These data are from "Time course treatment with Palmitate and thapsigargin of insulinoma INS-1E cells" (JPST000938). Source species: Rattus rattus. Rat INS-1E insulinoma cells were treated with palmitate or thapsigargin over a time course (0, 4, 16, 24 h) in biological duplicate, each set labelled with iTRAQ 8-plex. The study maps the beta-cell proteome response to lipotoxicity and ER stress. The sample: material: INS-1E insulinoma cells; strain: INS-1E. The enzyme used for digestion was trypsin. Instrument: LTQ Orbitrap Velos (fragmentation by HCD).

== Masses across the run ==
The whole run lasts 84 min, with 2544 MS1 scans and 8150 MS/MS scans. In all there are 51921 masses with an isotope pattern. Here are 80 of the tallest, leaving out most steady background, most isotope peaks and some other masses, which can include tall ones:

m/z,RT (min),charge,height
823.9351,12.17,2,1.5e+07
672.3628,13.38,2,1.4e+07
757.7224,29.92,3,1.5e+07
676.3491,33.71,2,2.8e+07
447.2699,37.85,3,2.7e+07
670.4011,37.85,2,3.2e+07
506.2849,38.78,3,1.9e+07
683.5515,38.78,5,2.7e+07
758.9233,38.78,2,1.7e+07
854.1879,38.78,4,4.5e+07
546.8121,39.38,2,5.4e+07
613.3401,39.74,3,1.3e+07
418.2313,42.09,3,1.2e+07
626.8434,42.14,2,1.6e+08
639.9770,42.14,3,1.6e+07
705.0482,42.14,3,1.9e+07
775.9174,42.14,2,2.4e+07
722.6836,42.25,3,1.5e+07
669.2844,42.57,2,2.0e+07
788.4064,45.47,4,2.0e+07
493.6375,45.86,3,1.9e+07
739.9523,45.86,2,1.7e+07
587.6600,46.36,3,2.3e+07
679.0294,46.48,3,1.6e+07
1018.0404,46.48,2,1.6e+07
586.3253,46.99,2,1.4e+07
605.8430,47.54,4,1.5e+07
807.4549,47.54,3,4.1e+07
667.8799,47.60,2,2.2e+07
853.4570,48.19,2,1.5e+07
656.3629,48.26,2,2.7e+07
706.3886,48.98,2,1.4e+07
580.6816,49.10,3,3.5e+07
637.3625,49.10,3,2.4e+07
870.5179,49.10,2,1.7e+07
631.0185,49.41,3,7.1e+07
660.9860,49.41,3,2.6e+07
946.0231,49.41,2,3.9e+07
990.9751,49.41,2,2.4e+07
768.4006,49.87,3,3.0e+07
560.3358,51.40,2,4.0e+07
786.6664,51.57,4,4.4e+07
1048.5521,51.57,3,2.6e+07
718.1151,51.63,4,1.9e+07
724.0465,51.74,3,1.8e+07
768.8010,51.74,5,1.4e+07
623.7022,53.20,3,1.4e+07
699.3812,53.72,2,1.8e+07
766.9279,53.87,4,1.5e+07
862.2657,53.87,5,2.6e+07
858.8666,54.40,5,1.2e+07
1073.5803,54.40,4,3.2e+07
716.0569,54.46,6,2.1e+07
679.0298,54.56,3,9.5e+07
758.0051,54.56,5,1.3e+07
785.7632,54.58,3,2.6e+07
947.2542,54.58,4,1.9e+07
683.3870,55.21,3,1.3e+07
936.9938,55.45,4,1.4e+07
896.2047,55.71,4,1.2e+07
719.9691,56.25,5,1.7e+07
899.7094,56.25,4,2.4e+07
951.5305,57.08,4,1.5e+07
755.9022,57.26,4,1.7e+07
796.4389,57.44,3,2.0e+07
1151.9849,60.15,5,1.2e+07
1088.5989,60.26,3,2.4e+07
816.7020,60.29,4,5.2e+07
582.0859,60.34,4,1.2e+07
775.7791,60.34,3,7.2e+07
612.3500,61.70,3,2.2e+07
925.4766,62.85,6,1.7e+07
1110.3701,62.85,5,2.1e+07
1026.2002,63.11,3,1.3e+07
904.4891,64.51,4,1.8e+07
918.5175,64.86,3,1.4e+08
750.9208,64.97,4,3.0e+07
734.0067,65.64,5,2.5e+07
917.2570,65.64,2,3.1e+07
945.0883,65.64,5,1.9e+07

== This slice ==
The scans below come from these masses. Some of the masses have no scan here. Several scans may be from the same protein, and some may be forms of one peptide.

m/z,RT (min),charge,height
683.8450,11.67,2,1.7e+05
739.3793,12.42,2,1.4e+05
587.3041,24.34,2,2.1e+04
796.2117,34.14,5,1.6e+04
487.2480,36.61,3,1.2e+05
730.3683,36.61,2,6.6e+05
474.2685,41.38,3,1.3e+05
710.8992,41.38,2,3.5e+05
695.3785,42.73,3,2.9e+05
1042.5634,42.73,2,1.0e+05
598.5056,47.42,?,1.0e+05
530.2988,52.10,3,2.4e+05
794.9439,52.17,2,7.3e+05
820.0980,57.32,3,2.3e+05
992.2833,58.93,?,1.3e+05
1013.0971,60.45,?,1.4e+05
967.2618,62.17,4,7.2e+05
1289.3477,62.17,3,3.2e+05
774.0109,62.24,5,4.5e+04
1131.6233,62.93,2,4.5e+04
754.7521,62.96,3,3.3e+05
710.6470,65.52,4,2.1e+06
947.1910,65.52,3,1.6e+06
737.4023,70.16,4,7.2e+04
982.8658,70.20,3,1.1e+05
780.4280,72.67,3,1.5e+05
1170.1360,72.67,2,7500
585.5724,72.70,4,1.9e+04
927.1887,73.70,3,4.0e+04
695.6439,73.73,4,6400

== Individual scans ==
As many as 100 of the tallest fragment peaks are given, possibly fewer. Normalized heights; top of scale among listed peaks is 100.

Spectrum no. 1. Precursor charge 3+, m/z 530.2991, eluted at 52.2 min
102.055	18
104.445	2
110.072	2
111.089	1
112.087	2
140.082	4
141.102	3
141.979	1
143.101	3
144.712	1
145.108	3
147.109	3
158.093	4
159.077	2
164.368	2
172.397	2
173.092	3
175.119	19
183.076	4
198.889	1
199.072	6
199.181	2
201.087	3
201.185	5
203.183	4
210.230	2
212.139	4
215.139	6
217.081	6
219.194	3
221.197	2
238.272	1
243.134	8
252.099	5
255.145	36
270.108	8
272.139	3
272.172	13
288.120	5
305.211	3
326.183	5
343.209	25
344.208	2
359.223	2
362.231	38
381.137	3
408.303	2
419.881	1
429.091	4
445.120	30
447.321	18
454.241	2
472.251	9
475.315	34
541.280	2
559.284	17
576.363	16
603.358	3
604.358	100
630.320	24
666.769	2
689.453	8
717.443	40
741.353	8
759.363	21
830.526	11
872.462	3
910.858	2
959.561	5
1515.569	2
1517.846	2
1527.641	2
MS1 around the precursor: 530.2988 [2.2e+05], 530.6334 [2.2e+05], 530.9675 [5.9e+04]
Possible peptides:
1. (itraq8)-GLELLEASEAPR, 0.99
Source protein: Active regulator of SIRT1 (Rps19bp1, A6HSW6, Rattus norvegicus)
Ions assigned:
604.358 b3
717.443 b4
362.231 b1
255.145 y2-NH3
475.315 b2
343.209 y3
630.320 y6
759.363 y7
175.119 y1
447.321 a2
102.055 Imm-E
559.284 y5
576.363 a3
272.172 y2
830.526 b5
472.251 y4
270.108 internal EAS-H2O
243.134 internal LE
689.453 a4
741.353 y7-H2O
199.072 internal SE-H2O
217.081 internal SE
215.139 internal LE-CO
326.183 y3-NH3
959.561 b6
288.120 internal EAS
158.093 y1-NH3
183.076 internal EA-H2O
872.462 y8
173.092 internal EA-CO
201.087 internal EA
305.211 tag ion
159.077 internal AS
454.241 y4-H2O
344.208 y3 M+1
541.280 y5-H2O
112.087 Imm-R-NH3

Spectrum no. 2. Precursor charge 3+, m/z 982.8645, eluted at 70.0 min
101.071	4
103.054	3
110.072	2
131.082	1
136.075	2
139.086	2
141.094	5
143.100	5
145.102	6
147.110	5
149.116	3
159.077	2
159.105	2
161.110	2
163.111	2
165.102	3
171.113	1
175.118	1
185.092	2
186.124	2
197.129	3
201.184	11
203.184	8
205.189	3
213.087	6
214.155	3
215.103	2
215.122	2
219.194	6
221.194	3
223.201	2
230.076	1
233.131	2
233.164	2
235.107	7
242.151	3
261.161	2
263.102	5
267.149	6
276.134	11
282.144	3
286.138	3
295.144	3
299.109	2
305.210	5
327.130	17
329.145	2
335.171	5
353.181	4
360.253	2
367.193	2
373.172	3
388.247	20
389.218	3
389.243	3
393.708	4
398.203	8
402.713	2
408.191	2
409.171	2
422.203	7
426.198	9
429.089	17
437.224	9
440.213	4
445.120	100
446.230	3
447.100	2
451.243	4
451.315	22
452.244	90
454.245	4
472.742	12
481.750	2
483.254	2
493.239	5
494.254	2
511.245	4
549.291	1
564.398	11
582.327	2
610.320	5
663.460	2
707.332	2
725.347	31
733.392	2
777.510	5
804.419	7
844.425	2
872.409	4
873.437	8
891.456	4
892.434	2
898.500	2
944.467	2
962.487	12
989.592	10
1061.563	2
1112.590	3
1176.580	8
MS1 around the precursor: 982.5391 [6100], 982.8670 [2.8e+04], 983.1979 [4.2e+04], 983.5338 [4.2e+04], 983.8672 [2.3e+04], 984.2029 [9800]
Possible peptides:
1. (itraq8)-M(ox)PPSASAVDFFQLFVPDNVLK(itraq8), 0.99
Source protein: PiggyBac transposable element derived 5 (Pgbd5, D3ZSZ4, Rattus norvegicus)
Ions assigned:
452.244 b1
451.315 y1
327.130 internal PDN
962.487 b7
564.398 y2
989.592 y6
426.198 internal VPDN
873.437 b6-H2O
1176.580 b9
804.419 b5
777.510 y4
305.210 tag ion
440.213 internal PPSAS
891.456 b6
511.245 internal PPSASA
101.071 Imm-Q
353.181 internal PPSA
389.218 internal FQL
286.138 internal AVD
282.144 internal PPS
1112.590 b9-CH4SO
373.172 internal SAVD
898.500 b7-CH4SO
663.460 y3
1061.563 b8
944.467 b7-H2O
733.392 b4
329.145 internal DNV
549.291 b2

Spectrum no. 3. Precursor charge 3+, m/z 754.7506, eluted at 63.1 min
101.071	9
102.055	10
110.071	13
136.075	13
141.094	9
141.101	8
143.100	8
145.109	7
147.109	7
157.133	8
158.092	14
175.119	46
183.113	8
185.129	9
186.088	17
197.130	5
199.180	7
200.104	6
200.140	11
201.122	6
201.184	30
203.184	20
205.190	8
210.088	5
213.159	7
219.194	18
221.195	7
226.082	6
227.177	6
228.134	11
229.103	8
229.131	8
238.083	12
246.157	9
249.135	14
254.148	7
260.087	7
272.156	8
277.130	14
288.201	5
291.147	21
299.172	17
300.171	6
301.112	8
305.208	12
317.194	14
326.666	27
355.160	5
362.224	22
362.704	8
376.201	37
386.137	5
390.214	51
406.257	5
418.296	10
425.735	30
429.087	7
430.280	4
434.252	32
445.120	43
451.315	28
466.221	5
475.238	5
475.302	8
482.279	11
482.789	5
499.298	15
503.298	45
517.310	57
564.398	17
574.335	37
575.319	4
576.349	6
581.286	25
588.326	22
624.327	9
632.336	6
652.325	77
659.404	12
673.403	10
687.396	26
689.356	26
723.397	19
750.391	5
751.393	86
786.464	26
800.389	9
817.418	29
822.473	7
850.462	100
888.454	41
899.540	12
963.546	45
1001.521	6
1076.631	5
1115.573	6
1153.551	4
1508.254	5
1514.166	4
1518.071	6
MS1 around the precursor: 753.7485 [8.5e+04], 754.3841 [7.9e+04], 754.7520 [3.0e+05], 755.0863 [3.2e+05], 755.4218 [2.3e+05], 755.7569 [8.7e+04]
Possible peptides:
1. (itraq8)-EM(ox)AVVLLANLAQGDSLAAR, 0.99
Source protein: AT-rich interaction domain 1A (Arid1a, D4A3E3, Rattus norvegicus)
Ions assigned:
850.462 b5
751.393 b4
652.325 b3
517.310 y5
175.119 y1
963.546 b6
888.454 y9
434.252 b1
817.418 y8
687.396 b4-CH4SO
786.464 b5-CH4SO
689.356 y7
581.286 b2
588.326 b3-CH4SO
723.397 a4
299.172 internal LAN
186.088 internal AN
499.298 y5-H2O
158.092 y1-NH3
317.194 y3
305.208 tag ion
899.540 b6-CH4SO
228.134 internal NL
200.140 internal NL-CO
102.055 Imm-E
800.389 y8-NH3
624.327 a3
101.071 Imm-Q
246.157 y2
185.129 internal LA
301.112 internal QGD
157.133 internal LA-CO
229.131 y2-NH3
272.156 internal SLA
183.113 internal SL-H2O
199.180 internal LL-CO
822.473 a5
254.148 internal SLA-H2O
260.087 internal GDS
213.159 internal VL
200.104 internal AQ
1001.521 y10
632.336 y6
227.177 internal LL
1115.573 y11
201.122 internal SL
300.171 y3-NH3
1076.631 b7
406.257 a1
430.280 y4

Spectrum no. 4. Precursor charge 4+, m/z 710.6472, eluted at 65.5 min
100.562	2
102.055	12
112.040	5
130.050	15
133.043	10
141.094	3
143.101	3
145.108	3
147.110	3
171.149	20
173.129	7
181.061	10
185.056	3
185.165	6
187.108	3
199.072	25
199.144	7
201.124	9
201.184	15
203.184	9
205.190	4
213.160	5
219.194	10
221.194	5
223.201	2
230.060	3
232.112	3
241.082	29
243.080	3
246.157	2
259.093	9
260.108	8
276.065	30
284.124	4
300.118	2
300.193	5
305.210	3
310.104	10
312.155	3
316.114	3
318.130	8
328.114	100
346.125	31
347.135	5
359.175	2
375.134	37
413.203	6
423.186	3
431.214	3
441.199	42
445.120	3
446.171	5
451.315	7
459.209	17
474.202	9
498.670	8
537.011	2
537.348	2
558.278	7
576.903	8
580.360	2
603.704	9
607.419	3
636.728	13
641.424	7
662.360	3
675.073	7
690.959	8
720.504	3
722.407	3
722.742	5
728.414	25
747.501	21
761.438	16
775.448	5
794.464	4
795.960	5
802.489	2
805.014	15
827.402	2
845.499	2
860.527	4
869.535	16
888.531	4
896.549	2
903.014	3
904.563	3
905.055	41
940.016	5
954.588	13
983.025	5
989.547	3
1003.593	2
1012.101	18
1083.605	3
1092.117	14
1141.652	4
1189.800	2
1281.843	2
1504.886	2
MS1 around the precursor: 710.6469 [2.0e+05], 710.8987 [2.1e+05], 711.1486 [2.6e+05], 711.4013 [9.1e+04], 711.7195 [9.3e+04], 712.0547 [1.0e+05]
Possible peptides:
1. (ac)-SESLVVC(cam)DVAEDLVEK(itraq8)LRK(itraq8), 0.99
Source protein: Glia maturation factor beta (Gmfb, Q63228, Rattus norvegicus)
Ions assigned:
328.114 b3-H2O
441.199 b4-H2O
905.055 y10++
375.134 internal VC(cam)D
346.125 b3
276.065 internal C(cam)D
241.082 b2-H2O
728.414 y13+++
747.501 y7++
171.149 internal VV-CO
1012.101 y12++
459.209 b4
869.535 y9++
761.438 y14+++
805.014 y8++
130.050 b1
1092.117 y13++
954.588 y11++
636.728 y11+++
102.055 a1
133.043 Imm-C(cam)
603.704 y10+++
474.202 internal VVC(cam)D
259.093 b2
201.124 internal SL
318.130 a3
690.959 y6++
260.108 internal VC(cam)
576.903 y4++
498.670 y7+++
199.144 internal VV
558.278 b5
451.315 y1
675.073 y12+++
641.424 y5++
173.129 internal SL-CO
185.165 internal LV-CO
213.160 internal LV
446.171 internal C(cam)DVA
300.193 internal SLV
794.464 y15+++
860.527 y9-H2O++
1141.652 y14++
720.504 y3
607.419 y2
1083.605 y13-NH3++
316.114 internal AED
305.210 tag ion
431.214 a4
232.112 internal VC(cam)-CO
896.549 y10-NH3++
1281.843 y5
1003.593 y12-NH3++
359.175 internal VVC(cam)
537.348 y8+++ M+1
537.011 y8+++

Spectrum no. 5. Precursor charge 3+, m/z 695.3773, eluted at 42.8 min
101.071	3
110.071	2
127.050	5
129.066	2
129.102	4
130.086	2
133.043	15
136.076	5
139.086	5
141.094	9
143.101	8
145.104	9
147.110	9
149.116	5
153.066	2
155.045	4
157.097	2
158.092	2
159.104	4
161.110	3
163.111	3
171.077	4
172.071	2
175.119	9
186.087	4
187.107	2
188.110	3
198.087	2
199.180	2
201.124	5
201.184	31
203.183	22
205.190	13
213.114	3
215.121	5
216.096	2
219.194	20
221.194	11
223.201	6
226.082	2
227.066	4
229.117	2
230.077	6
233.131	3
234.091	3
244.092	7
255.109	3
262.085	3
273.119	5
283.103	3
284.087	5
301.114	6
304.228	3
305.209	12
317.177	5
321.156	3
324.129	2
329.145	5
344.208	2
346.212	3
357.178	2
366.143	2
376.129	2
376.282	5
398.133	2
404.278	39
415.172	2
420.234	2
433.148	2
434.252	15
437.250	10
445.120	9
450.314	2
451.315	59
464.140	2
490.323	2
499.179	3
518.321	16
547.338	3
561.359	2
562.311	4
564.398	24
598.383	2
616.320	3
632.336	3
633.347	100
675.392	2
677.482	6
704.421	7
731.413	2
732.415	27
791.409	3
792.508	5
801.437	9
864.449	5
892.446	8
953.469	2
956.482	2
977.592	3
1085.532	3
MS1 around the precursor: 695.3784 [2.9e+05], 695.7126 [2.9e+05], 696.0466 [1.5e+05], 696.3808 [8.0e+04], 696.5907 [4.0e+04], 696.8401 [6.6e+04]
Possible peptides:
1. (itraq8)-VNDVC(cam)TNGQDLIK(itraq8), 0.99
Source protein: Spectrin alpha chain, non-erythrocytic 1 (Sptan1, P16086, Rattus norvegicus)
Ions assigned:
633.347 b3
451.315 y1
404.278 b1
732.415 b4
564.398 y2
518.321 b2
133.043 Imm-C(cam)
305.209 tag ion
892.446 b5
244.092 internal QD
704.421 a4
230.077 internal ND
301.114 internal GQD
677.482 y3
376.282 a1
273.119 internal TNG
329.145 internal NDV
792.508 y4
864.449 a5
201.124 internal DL-CO
186.087 internal GQ
616.320 b3-NH3
101.071 Imm-Q
255.109 internal TNG-H2O
234.091 internal C(cam)T-CO
977.592 y6
262.085 internal C(cam)T
158.092 internal GQ-CO
172.071 internal NG
216.096 internal TN
229.117 internal DL
198.087 internal TN-H2O
433.148 internal C(cam)TNG
376.129 internal C(cam)TN
357.178 internal QDL
490.323 a2

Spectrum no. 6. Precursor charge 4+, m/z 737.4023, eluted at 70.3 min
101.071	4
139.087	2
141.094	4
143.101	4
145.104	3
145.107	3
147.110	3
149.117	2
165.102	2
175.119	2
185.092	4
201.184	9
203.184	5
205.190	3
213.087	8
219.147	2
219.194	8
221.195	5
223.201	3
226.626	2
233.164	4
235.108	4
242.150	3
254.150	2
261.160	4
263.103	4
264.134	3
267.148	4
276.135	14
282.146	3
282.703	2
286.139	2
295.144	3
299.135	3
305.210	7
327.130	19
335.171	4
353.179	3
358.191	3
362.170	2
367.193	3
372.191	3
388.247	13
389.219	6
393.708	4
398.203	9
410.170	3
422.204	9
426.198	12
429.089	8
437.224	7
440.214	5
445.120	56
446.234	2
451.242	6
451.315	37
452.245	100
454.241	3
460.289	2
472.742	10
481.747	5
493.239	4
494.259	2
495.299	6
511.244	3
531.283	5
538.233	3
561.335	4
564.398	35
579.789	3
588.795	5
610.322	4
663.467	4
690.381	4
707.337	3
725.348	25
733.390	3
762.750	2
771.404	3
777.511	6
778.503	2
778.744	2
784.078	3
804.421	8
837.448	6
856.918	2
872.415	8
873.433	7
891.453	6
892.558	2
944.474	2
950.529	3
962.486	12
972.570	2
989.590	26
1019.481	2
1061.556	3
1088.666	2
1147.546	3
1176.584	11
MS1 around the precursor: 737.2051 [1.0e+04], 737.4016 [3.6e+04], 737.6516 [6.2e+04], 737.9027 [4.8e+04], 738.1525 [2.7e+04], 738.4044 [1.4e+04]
The same neutral mass as scan 2, in a different charge state and at about the same time. Recurring here: scan 2's b7, b8, b9, y1, y2, y3, y4 and y6.
Possible peptides:
1. (itraq8)-M(ox)PPSASAVDFFQLFVPDNVLK(itraq8), 0.99
Source protein: PiggyBac transposable element derived 5 (Pgbd5, D3ZSZ4, Rattus norvegicus)
Ions assigned:
452.245 b1
451.315 y1
564.398 y2
989.590 y6
327.130 internal PDN
426.198 internal VPDN
962.486 b7
1176.584 b9
804.421 b5
873.433 b6-H2O
305.210 tag ion
777.511 y4
495.299 y6++
389.219 internal FQL
891.453 b6
440.214 internal PPSAS
531.283 b2-H2O
101.071 Imm-Q
663.467 y3
1061.556 b8
511.244 internal PPSASA
353.179 internal PPSA
282.146 internal PPS
410.170 internal DFF
538.233 internal DFFQ
264.134 internal PPS-H2O
733.390 b4
362.170 internal VDF
286.139 internal AVD
944.474 b7-H2O
778.503 y4 M+1
1088.666 y7
972.570 y6-NH3
282.703 y2++

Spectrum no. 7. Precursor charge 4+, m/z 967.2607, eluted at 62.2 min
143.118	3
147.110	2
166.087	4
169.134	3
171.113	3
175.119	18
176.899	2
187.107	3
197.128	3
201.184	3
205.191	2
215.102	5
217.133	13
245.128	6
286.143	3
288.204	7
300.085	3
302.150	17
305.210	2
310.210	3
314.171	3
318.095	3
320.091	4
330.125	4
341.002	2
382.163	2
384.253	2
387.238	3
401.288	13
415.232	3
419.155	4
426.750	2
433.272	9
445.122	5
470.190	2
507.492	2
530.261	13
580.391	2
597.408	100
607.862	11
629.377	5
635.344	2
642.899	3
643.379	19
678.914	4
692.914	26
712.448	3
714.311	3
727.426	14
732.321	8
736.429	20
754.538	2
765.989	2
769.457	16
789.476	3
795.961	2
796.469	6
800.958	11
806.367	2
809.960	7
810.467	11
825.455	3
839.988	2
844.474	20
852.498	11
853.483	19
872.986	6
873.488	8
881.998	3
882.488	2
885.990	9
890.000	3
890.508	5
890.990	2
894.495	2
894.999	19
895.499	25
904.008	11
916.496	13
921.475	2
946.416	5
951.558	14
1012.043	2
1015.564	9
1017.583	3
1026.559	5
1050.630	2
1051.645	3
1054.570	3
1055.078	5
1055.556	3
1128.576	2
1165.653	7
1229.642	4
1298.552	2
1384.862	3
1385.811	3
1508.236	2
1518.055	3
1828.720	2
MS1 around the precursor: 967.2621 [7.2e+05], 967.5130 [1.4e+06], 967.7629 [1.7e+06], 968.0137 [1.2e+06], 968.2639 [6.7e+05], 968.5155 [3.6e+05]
Possible peptides:
1. (itraq8)-QLSRPLSQAVSFSTPFGLDSDVDVVM(ox)GDPVLLR, 0.99
Source protein: Calmodulin regulated spectrin-associated protein family, member 3 (Camsap3, A0A8I6AHT4, Rattus norvegicus)
Ions assigned:
597.408 y5
692.914 b10++
895.499 b14-NH3++
844.474 b13-H2O++
736.429 b11++
643.379 b9++
894.999 b14-H2O++
853.483 b13++
175.119 y1
302.150 internal PFG
769.457 y7
727.426 b11-H2O++
951.558 y9-CH4SO
530.261 internal PFGLD
916.496 y8
401.288 y3
217.133 internal PF-CO
800.958 b12-H2O++
852.498 y8-CH4SO
607.862 b8++
904.008 b14++
810.467 b12++ M+1
433.272 b1
1015.564 y9
288.204 y2
809.960 b12++
1165.653 y11-CH4SO
245.128 internal PF
1055.078 b17++ M+1
215.102 internal DV
1229.642 y11
419.155 internal VM(ox)GD
320.091 internal M(ox)GD
330.125 internal DVD
310.210 internal PVL
187.107 internal VS
197.128 internal PV
169.134 internal PV-CO
300.085 internal DSD-H2O
415.232 internal PFGL
314.171 internal VDV
318.095 internal DSD
1054.570 b17++
143.118 internal AV-CO
171.113 internal AV
286.143 internal STP
580.391 y5-NH3
1050.630 y10-CH4SO
305.210 tag ion

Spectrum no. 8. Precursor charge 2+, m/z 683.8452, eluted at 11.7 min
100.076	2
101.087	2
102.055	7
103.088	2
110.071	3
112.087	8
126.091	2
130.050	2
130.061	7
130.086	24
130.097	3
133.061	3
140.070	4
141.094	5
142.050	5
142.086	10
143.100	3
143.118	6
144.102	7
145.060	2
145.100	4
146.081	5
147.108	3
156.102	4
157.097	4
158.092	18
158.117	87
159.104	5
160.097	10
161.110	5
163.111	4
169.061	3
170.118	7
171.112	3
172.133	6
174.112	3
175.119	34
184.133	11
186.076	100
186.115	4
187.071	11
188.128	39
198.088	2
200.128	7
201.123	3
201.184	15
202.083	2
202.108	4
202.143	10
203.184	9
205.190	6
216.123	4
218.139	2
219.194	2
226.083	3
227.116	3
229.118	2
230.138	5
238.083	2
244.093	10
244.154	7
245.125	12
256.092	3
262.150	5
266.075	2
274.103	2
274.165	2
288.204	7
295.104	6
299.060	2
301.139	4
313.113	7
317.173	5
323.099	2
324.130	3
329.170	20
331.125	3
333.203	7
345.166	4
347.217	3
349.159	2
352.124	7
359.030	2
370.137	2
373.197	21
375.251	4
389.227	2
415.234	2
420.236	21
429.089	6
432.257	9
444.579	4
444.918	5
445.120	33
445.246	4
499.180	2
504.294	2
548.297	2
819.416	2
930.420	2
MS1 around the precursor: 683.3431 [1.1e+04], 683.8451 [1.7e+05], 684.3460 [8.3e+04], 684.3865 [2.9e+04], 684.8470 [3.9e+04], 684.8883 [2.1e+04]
Possible peptides:
1. (itraq8)-DQGGSGEGLSR, 0.90
Source protein: Microtubule-associated protein 2 (Map2, P15146, Rattus norvegicus)
Ions assigned:
175.119 y1
420.236 b1
158.092 y1-NH3
245.125 y2-NH3
432.257 y4
112.087 Imm-R-NH3
102.055 Imm-E
262.150 y2
415.234 y4-NH3
930.420 y10-NH3
548.297 b2

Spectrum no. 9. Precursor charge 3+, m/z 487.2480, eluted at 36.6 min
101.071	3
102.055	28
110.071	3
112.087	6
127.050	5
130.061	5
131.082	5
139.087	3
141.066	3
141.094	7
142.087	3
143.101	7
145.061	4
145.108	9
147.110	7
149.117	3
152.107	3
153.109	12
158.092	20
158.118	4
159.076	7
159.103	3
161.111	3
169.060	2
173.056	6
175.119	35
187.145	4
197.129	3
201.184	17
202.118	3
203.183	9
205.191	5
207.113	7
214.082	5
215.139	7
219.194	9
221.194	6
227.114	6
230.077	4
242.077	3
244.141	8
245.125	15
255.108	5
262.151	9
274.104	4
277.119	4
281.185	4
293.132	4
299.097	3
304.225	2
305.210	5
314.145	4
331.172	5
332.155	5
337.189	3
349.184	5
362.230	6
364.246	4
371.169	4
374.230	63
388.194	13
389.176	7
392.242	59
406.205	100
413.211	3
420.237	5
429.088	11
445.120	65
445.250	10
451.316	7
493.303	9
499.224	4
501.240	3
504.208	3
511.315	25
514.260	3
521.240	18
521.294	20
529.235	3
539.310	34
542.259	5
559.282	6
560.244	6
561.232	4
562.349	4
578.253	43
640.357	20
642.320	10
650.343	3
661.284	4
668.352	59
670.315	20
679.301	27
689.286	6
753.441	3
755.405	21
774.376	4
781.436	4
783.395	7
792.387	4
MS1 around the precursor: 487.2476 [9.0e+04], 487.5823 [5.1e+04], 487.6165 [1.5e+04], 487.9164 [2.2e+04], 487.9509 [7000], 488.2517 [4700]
Possible peptides:
1. (itraq8)-SFELTGDGSSR, 0.99
Source protein: Coiled-coil domain containing 92 (Ccdc92, A0ABK0LGU1, Rattus norvegicus)
Ions assigned:
406.205 y4
392.242 b1
668.352 b3
578.253 y6
175.119 y1
539.310 b2
102.055 Imm-E
679.301 y7
511.315 a2
158.092 y1-NH3
640.357 a3
245.125 y2-NH3
388.194 y4-H2O
262.151 y2
244.141 y2-H2O
389.176 y4-NH3
159.076 internal TG
215.139 internal LT
560.244 y6-H2O
173.056 internal GD
112.087 Imm-R-NH3
305.210 tag ion
127.050 internal GS-H2O
332.155 y3-NH3
331.172 y3-H2O
349.184 y3
131.082 internal TG-CO
561.232 y6-NH3
274.104 internal TGD
364.246 a1
145.061 internal GS
774.376 y8-H2O
277.119 internal FE
661.284 y7-H2O
230.077 internal GDG
781.436 b4
792.387 y8
187.145 internal LT-CO
197.129 internal LT-H2O
753.441 a4
141.066 internal TG-H2O
504.208 y5-NH3
650.343 b3-H2O

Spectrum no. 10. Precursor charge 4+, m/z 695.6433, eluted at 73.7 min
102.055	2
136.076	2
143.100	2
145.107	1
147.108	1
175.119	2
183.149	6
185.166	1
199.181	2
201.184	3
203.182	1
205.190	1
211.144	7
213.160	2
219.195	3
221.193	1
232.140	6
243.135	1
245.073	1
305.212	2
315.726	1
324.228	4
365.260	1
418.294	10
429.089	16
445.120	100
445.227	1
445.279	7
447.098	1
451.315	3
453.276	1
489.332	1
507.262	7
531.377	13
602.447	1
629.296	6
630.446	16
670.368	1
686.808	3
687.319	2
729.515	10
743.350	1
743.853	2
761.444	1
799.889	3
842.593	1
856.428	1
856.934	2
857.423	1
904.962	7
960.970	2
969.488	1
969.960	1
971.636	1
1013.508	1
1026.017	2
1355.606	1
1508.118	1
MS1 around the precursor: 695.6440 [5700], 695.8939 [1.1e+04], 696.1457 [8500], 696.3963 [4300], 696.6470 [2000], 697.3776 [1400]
Possible peptides:
1. (itraq8)-ILVVIEPLLIDEDYYARVEGR, 0.99
Source protein: Splicing factor 3B subunit 1 (Sf3b1, G3V7T6, Rattus norvegicus)
Ions assigned:
630.446 b3
531.377 b2
418.294 b1
729.515 b4
507.262 y8++
904.962 y15++
232.140 y2
629.296 y10++
324.228 internal PLL
686.808 y11++
799.889 y13++
743.853 y12++ M+1
102.055 Imm-E
136.076 Imm-Y
856.934 y14++ M+1
175.119 y1
687.319 y11++ M+1
960.970 y16-NH3++
305.212 tag ion
1026.017 y17++
743.350 y12++
670.368 y6-NH3
1013.508 y8
969.488 y16++
857.423 y14++ M+2
842.593 b5
1355.606 y11-NH3
971.636 b6
856.428 y14++
602.447 a3
453.276 internal IEPL

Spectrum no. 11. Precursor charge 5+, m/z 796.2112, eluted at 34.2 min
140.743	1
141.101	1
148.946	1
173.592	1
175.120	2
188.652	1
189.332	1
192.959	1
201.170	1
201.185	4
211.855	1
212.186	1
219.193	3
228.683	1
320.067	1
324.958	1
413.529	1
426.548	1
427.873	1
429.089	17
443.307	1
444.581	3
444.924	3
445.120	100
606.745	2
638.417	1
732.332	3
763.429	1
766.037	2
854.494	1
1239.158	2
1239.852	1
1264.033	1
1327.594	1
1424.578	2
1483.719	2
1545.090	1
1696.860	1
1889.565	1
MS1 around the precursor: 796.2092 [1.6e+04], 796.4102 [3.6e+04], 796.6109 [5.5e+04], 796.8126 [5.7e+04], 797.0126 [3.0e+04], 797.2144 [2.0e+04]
Possible peptides: unassigned

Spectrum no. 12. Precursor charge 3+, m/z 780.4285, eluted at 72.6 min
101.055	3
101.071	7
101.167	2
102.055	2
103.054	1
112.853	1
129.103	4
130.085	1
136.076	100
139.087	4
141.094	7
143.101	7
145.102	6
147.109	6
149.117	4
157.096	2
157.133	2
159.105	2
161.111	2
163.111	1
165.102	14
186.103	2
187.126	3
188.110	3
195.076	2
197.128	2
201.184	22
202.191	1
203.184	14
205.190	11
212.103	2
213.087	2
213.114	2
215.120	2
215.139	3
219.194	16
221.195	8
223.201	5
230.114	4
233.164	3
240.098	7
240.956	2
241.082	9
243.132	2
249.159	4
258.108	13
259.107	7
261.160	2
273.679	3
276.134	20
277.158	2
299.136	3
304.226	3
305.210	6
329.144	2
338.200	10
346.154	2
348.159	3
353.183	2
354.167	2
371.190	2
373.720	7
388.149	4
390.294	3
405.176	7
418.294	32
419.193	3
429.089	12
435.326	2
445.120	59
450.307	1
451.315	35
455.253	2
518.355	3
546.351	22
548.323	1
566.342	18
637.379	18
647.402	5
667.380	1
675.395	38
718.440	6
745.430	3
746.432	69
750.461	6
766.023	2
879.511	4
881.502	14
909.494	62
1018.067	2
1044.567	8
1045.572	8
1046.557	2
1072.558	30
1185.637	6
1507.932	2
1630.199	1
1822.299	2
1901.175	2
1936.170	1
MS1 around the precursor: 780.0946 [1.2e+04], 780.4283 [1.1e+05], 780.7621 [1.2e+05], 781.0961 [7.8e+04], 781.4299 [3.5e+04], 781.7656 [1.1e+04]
Possible peptides:
1. (itraq8)-LQEAYYIFQELADK(itraq8), 0.99
Source protein: Coatomer subunit epsilon (Cope, A6KA59, Rattus norvegicus)
Ions assigned:
136.076 Imm-Y
746.432 b4
909.494 b5
675.395 b3
451.315 y1
418.294 b1
1072.558 b6
546.351 b2
276.134 internal FQ
637.379 y3
566.342 y2
881.502 a5
258.108 internal QE
1045.572 a6 M+1
1044.567 a6
240.098 internal QE-H2O
101.071 Imm-Q
405.176 internal FQE
1185.637 b7
305.210 tag ion
750.461 y4
718.440 a4
647.402 a3
249.159 internal YI-CO
879.511 y5
230.114 internal QE-CO
233.164 internal IF-CO
518.355 a2
215.139 internal EL-CO
329.144 internal QEA
371.190 internal QEL
102.055 Imm-E
353.183 internal QEL-H2O
277.158 internal YI
243.132 internal EL
261.160 internal IF

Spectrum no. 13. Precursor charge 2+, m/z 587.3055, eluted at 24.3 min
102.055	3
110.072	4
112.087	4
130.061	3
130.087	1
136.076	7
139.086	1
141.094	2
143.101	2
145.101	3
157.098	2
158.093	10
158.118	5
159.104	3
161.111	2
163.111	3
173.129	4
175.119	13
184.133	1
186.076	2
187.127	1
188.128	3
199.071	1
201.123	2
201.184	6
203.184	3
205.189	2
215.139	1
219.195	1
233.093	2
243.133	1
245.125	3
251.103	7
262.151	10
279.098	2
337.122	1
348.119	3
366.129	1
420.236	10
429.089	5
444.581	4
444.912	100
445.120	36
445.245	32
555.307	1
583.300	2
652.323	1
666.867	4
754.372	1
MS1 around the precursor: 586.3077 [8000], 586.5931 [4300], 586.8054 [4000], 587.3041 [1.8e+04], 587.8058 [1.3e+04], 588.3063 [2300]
Possible peptides:
1. (itraq8)-DYETVSR, 0.50
2. (itraq8)-DYSLESR, 0.30
More than one peptide fits the precursor and some of the fragments.
Ions assigned (first sequence):
445.245 y4-NH3
175.119 y1
420.236 b1
158.093 y1-NH3
262.151 y2
136.076 Imm-Y
112.087 Imm-R-NH3
102.055 Imm-E
245.125 y2-NH3
583.300 b2
555.307 a2
754.372 y6

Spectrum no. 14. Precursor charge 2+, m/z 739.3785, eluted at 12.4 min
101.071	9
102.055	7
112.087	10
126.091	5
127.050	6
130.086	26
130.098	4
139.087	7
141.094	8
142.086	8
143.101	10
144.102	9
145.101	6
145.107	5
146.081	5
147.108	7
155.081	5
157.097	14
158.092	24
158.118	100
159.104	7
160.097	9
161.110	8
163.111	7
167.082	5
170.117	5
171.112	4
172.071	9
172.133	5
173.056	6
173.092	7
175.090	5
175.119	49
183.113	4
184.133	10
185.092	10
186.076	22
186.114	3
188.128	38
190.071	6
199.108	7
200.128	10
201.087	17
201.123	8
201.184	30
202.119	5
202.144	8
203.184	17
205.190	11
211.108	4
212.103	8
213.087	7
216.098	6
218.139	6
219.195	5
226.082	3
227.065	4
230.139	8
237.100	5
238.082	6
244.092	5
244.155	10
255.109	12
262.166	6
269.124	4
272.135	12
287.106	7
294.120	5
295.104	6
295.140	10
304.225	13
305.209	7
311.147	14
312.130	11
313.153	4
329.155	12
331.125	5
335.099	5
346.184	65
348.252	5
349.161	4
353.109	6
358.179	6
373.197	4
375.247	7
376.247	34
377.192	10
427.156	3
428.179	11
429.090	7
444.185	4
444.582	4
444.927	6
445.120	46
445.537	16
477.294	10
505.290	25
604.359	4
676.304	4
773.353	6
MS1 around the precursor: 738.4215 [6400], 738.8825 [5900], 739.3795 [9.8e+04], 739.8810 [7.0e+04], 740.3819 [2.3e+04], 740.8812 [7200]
Possible peptides:
1. (itraq8)-AEVTPSQDGNR, 0.99
Source protein: Kelch-like ECH-associated protein 1 (Keap1, P57790, Rattus norvegicus)
Ions assigned:
346.184 y3
175.119 y1
376.247 b1
505.290 b2
158.092 y1-NH3
272.135 y2-NH3
329.155 y3-NH3
428.179 internal PSQD
477.294 a2
112.087 Imm-R-NH3
295.140 y5++
101.071 Imm-Q
102.055 Imm-E
305.209 tag ion
773.353 y7
348.252 a1
331.125 internal SQD
313.153 internal PSQ
604.359 b3
444.185 y4-NH3
676.304 y6

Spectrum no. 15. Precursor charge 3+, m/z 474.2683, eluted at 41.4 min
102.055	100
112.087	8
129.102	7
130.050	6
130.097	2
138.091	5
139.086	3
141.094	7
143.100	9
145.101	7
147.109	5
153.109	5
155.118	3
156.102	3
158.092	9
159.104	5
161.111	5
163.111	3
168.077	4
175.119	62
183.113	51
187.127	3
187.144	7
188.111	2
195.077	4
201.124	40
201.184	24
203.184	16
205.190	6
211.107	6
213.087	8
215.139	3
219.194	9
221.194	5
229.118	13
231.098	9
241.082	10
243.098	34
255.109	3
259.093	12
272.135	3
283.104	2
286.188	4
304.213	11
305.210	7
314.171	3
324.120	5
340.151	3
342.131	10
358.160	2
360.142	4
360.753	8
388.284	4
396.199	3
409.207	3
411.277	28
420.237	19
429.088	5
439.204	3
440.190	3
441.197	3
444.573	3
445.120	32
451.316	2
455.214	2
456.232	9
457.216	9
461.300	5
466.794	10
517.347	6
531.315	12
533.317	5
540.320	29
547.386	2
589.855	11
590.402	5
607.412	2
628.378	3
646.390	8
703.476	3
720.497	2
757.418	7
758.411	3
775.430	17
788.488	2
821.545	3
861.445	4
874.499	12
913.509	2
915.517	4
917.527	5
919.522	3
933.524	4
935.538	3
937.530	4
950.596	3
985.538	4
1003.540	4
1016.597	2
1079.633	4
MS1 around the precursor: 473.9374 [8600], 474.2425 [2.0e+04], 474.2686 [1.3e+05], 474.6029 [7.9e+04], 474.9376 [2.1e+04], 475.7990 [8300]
Possible peptides:
1. (ac)-AEVEETLK(itraq8)R, 0.99
Source protein: Dynein light chain roadblock-type 1 (Dynlrb1, P62628, Rattus norvegicus)
Ions assigned:
102.055 Imm-E
175.119 y1
243.098 b2
540.320 y6++
411.277 y4++
531.315 y6-H2O++
589.855 y7++
304.213 y2++
342.131 internal EET-H2O
466.794 y5-H2O++
158.092 y1-NH3
112.087 Imm-R-NH3
360.753 y3++
305.210 tag ion
590.402 y2-NH3
1079.633 y6
360.142 internal EET
821.545 y4
314.171 a3
950.596 y5
703.476 y3-NH3
340.151 internal EVE-H2O
607.412 y2
720.497 y3
358.160 internal EVE

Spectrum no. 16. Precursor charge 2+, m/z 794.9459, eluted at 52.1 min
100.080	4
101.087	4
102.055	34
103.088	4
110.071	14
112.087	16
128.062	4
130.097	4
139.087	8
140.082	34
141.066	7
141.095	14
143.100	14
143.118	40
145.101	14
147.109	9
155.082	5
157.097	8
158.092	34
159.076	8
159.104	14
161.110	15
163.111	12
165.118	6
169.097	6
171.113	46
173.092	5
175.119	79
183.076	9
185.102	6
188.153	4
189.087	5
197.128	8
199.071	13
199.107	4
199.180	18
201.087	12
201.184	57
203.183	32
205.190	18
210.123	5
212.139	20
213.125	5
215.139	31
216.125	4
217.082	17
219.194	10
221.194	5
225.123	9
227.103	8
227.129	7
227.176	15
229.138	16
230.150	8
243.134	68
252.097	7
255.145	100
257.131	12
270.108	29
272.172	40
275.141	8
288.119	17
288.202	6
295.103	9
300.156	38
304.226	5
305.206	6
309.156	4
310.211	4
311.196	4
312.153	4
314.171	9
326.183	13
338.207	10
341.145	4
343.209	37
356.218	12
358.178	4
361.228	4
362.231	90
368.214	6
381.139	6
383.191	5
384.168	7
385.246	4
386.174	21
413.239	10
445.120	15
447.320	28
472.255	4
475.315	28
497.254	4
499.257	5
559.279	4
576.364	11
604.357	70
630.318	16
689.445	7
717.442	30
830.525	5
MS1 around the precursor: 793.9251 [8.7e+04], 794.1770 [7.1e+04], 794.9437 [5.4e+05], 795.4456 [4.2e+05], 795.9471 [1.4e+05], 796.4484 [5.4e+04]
The same neutral mass as scan 1, in a different charge state and at about the same time. The peaks in common include scan 1's b4, b5, y1, y2, y3, y4, y5 and y6.
Possible peptides:
1. (itraq8)-GLELLEASEAPR, 0.99
Source protein: Active regulator of SIRT1 (Rps19bp1, A6HSW6, Rattus norvegicus)
Ions assigned:
255.145 y2-NH3
362.231 b1
175.119 y1
604.357 b3
272.172 y2
343.209 y3
158.092 y1-NH3
102.055 Imm-E
717.442 b4
270.108 internal EAS-H2O
447.320 a2
475.315 b2
288.119 internal EAS
630.318 y6
112.087 Imm-R-NH3
326.183 y3-NH3
356.218 internal LEL
576.364 a3
338.207 internal LEL-H2O
314.171 internal LEA
689.445 a4
305.206 tag ion
830.525 b5
559.279 y5
472.255 y4

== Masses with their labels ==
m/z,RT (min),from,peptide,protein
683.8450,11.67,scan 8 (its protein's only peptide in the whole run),(itraq8)-DQGGSGEGLSR,Map2 (rests on one peptide)
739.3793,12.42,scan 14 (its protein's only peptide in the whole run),(itraq8)-AEVTPSQDGNR,Keap1 (rests on one peptide)
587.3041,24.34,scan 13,(itraq8)-DYETVSR (only a guess),-
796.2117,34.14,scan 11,unknown,-
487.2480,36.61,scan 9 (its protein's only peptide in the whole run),(itraq8)-SFELTGDGSSR,Ccdc92 (rests on one peptide)
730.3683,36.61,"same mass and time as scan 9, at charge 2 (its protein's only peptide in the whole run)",(itraq8)-SFELTGDGSSR,Ccdc92 (rests on one peptide)
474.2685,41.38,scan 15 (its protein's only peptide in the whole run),(ac)-AEVEETLK(itraq8)R,Dynlrb1 (rests on one peptide)
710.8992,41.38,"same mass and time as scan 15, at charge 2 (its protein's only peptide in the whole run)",(ac)-AEVEETLK(itraq8)R,Dynlrb1 (rests on one peptide)
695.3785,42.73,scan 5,(itraq8)-VNDVC(cam)TNGQDLIK(itraq8),Sptan1
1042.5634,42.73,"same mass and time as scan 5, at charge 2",(itraq8)-VNDVC(cam)TNGQDLIK(itraq8),Sptan1
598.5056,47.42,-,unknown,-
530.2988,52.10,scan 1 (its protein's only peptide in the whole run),(itraq8)-GLELLEASEAPR,Rps19bp1 (rests on one peptide)
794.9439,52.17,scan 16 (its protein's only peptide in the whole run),(itraq8)-GLELLEASEAPR,Rps19bp1 (rests on one peptide)
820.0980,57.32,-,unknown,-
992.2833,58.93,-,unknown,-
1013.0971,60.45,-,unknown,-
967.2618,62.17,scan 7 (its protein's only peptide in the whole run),(itraq8)-QLSRPLSQAVSFSTPFGLDSDVDVVM(ox)GDPVLLR,Camsap3 (rests on one peptide)
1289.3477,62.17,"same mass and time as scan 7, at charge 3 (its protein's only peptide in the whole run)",(itraq8)-QLSRPLSQAVSFSTPFGLDSDVDVVM(ox)GDPVLLR,Camsap3 (rests on one peptide)
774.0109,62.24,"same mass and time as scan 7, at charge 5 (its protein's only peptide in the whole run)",(itraq8)-QLSRPLSQAVSFSTPFGLDSDVDVVM(ox)GDPVLLR,Camsap3 (rests on one peptide)
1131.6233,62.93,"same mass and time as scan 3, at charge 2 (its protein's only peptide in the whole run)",(itraq8)-EM(ox)AVVLLANLAQGDSLAAR,Arid1a (rests on one peptide)
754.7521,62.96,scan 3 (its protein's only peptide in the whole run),(itraq8)-EM(ox)AVVLLANLAQGDSLAAR,Arid1a (rests on one peptide)
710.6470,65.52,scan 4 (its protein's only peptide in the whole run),(ac)-SESLVVC(cam)DVAEDLVEK(itraq8)LRK(itraq8),Gmfb (rests on one peptide)
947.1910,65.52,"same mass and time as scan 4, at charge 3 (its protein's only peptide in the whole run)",(ac)-SESLVVC(cam)DVAEDLVEK(itraq8)LRK(itraq8),Gmfb (rests on one peptide)
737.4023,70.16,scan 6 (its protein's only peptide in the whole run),(itraq8)-M(ox)PPSASAVDFFQLFVPDNVLK(itraq8),Pgbd5 (rests on one peptide)
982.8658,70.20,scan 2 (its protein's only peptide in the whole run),(itraq8)-M(ox)PPSASAVDFFQLFVPDNVLK(itraq8),Pgbd5 (rests on one peptide)
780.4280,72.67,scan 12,(itraq8)-LQEAYYIFQELADK(itraq8),Cope
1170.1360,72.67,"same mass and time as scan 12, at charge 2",(itraq8)-LQEAYYIFQELADK(itraq8),Cope
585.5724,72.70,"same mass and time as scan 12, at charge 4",(itraq8)-LQEAYYIFQELADK(itraq8),Cope
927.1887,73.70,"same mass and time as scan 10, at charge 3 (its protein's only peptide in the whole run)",(itraq8)-ILVVIEPLLIDEDYYARVEGR,Sf3b1 (rests on one peptide)
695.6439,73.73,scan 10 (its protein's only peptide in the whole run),(itraq8)-ILVVIEPLLIDEDYYARVEGR,Sf3b1 (rests on one peptide)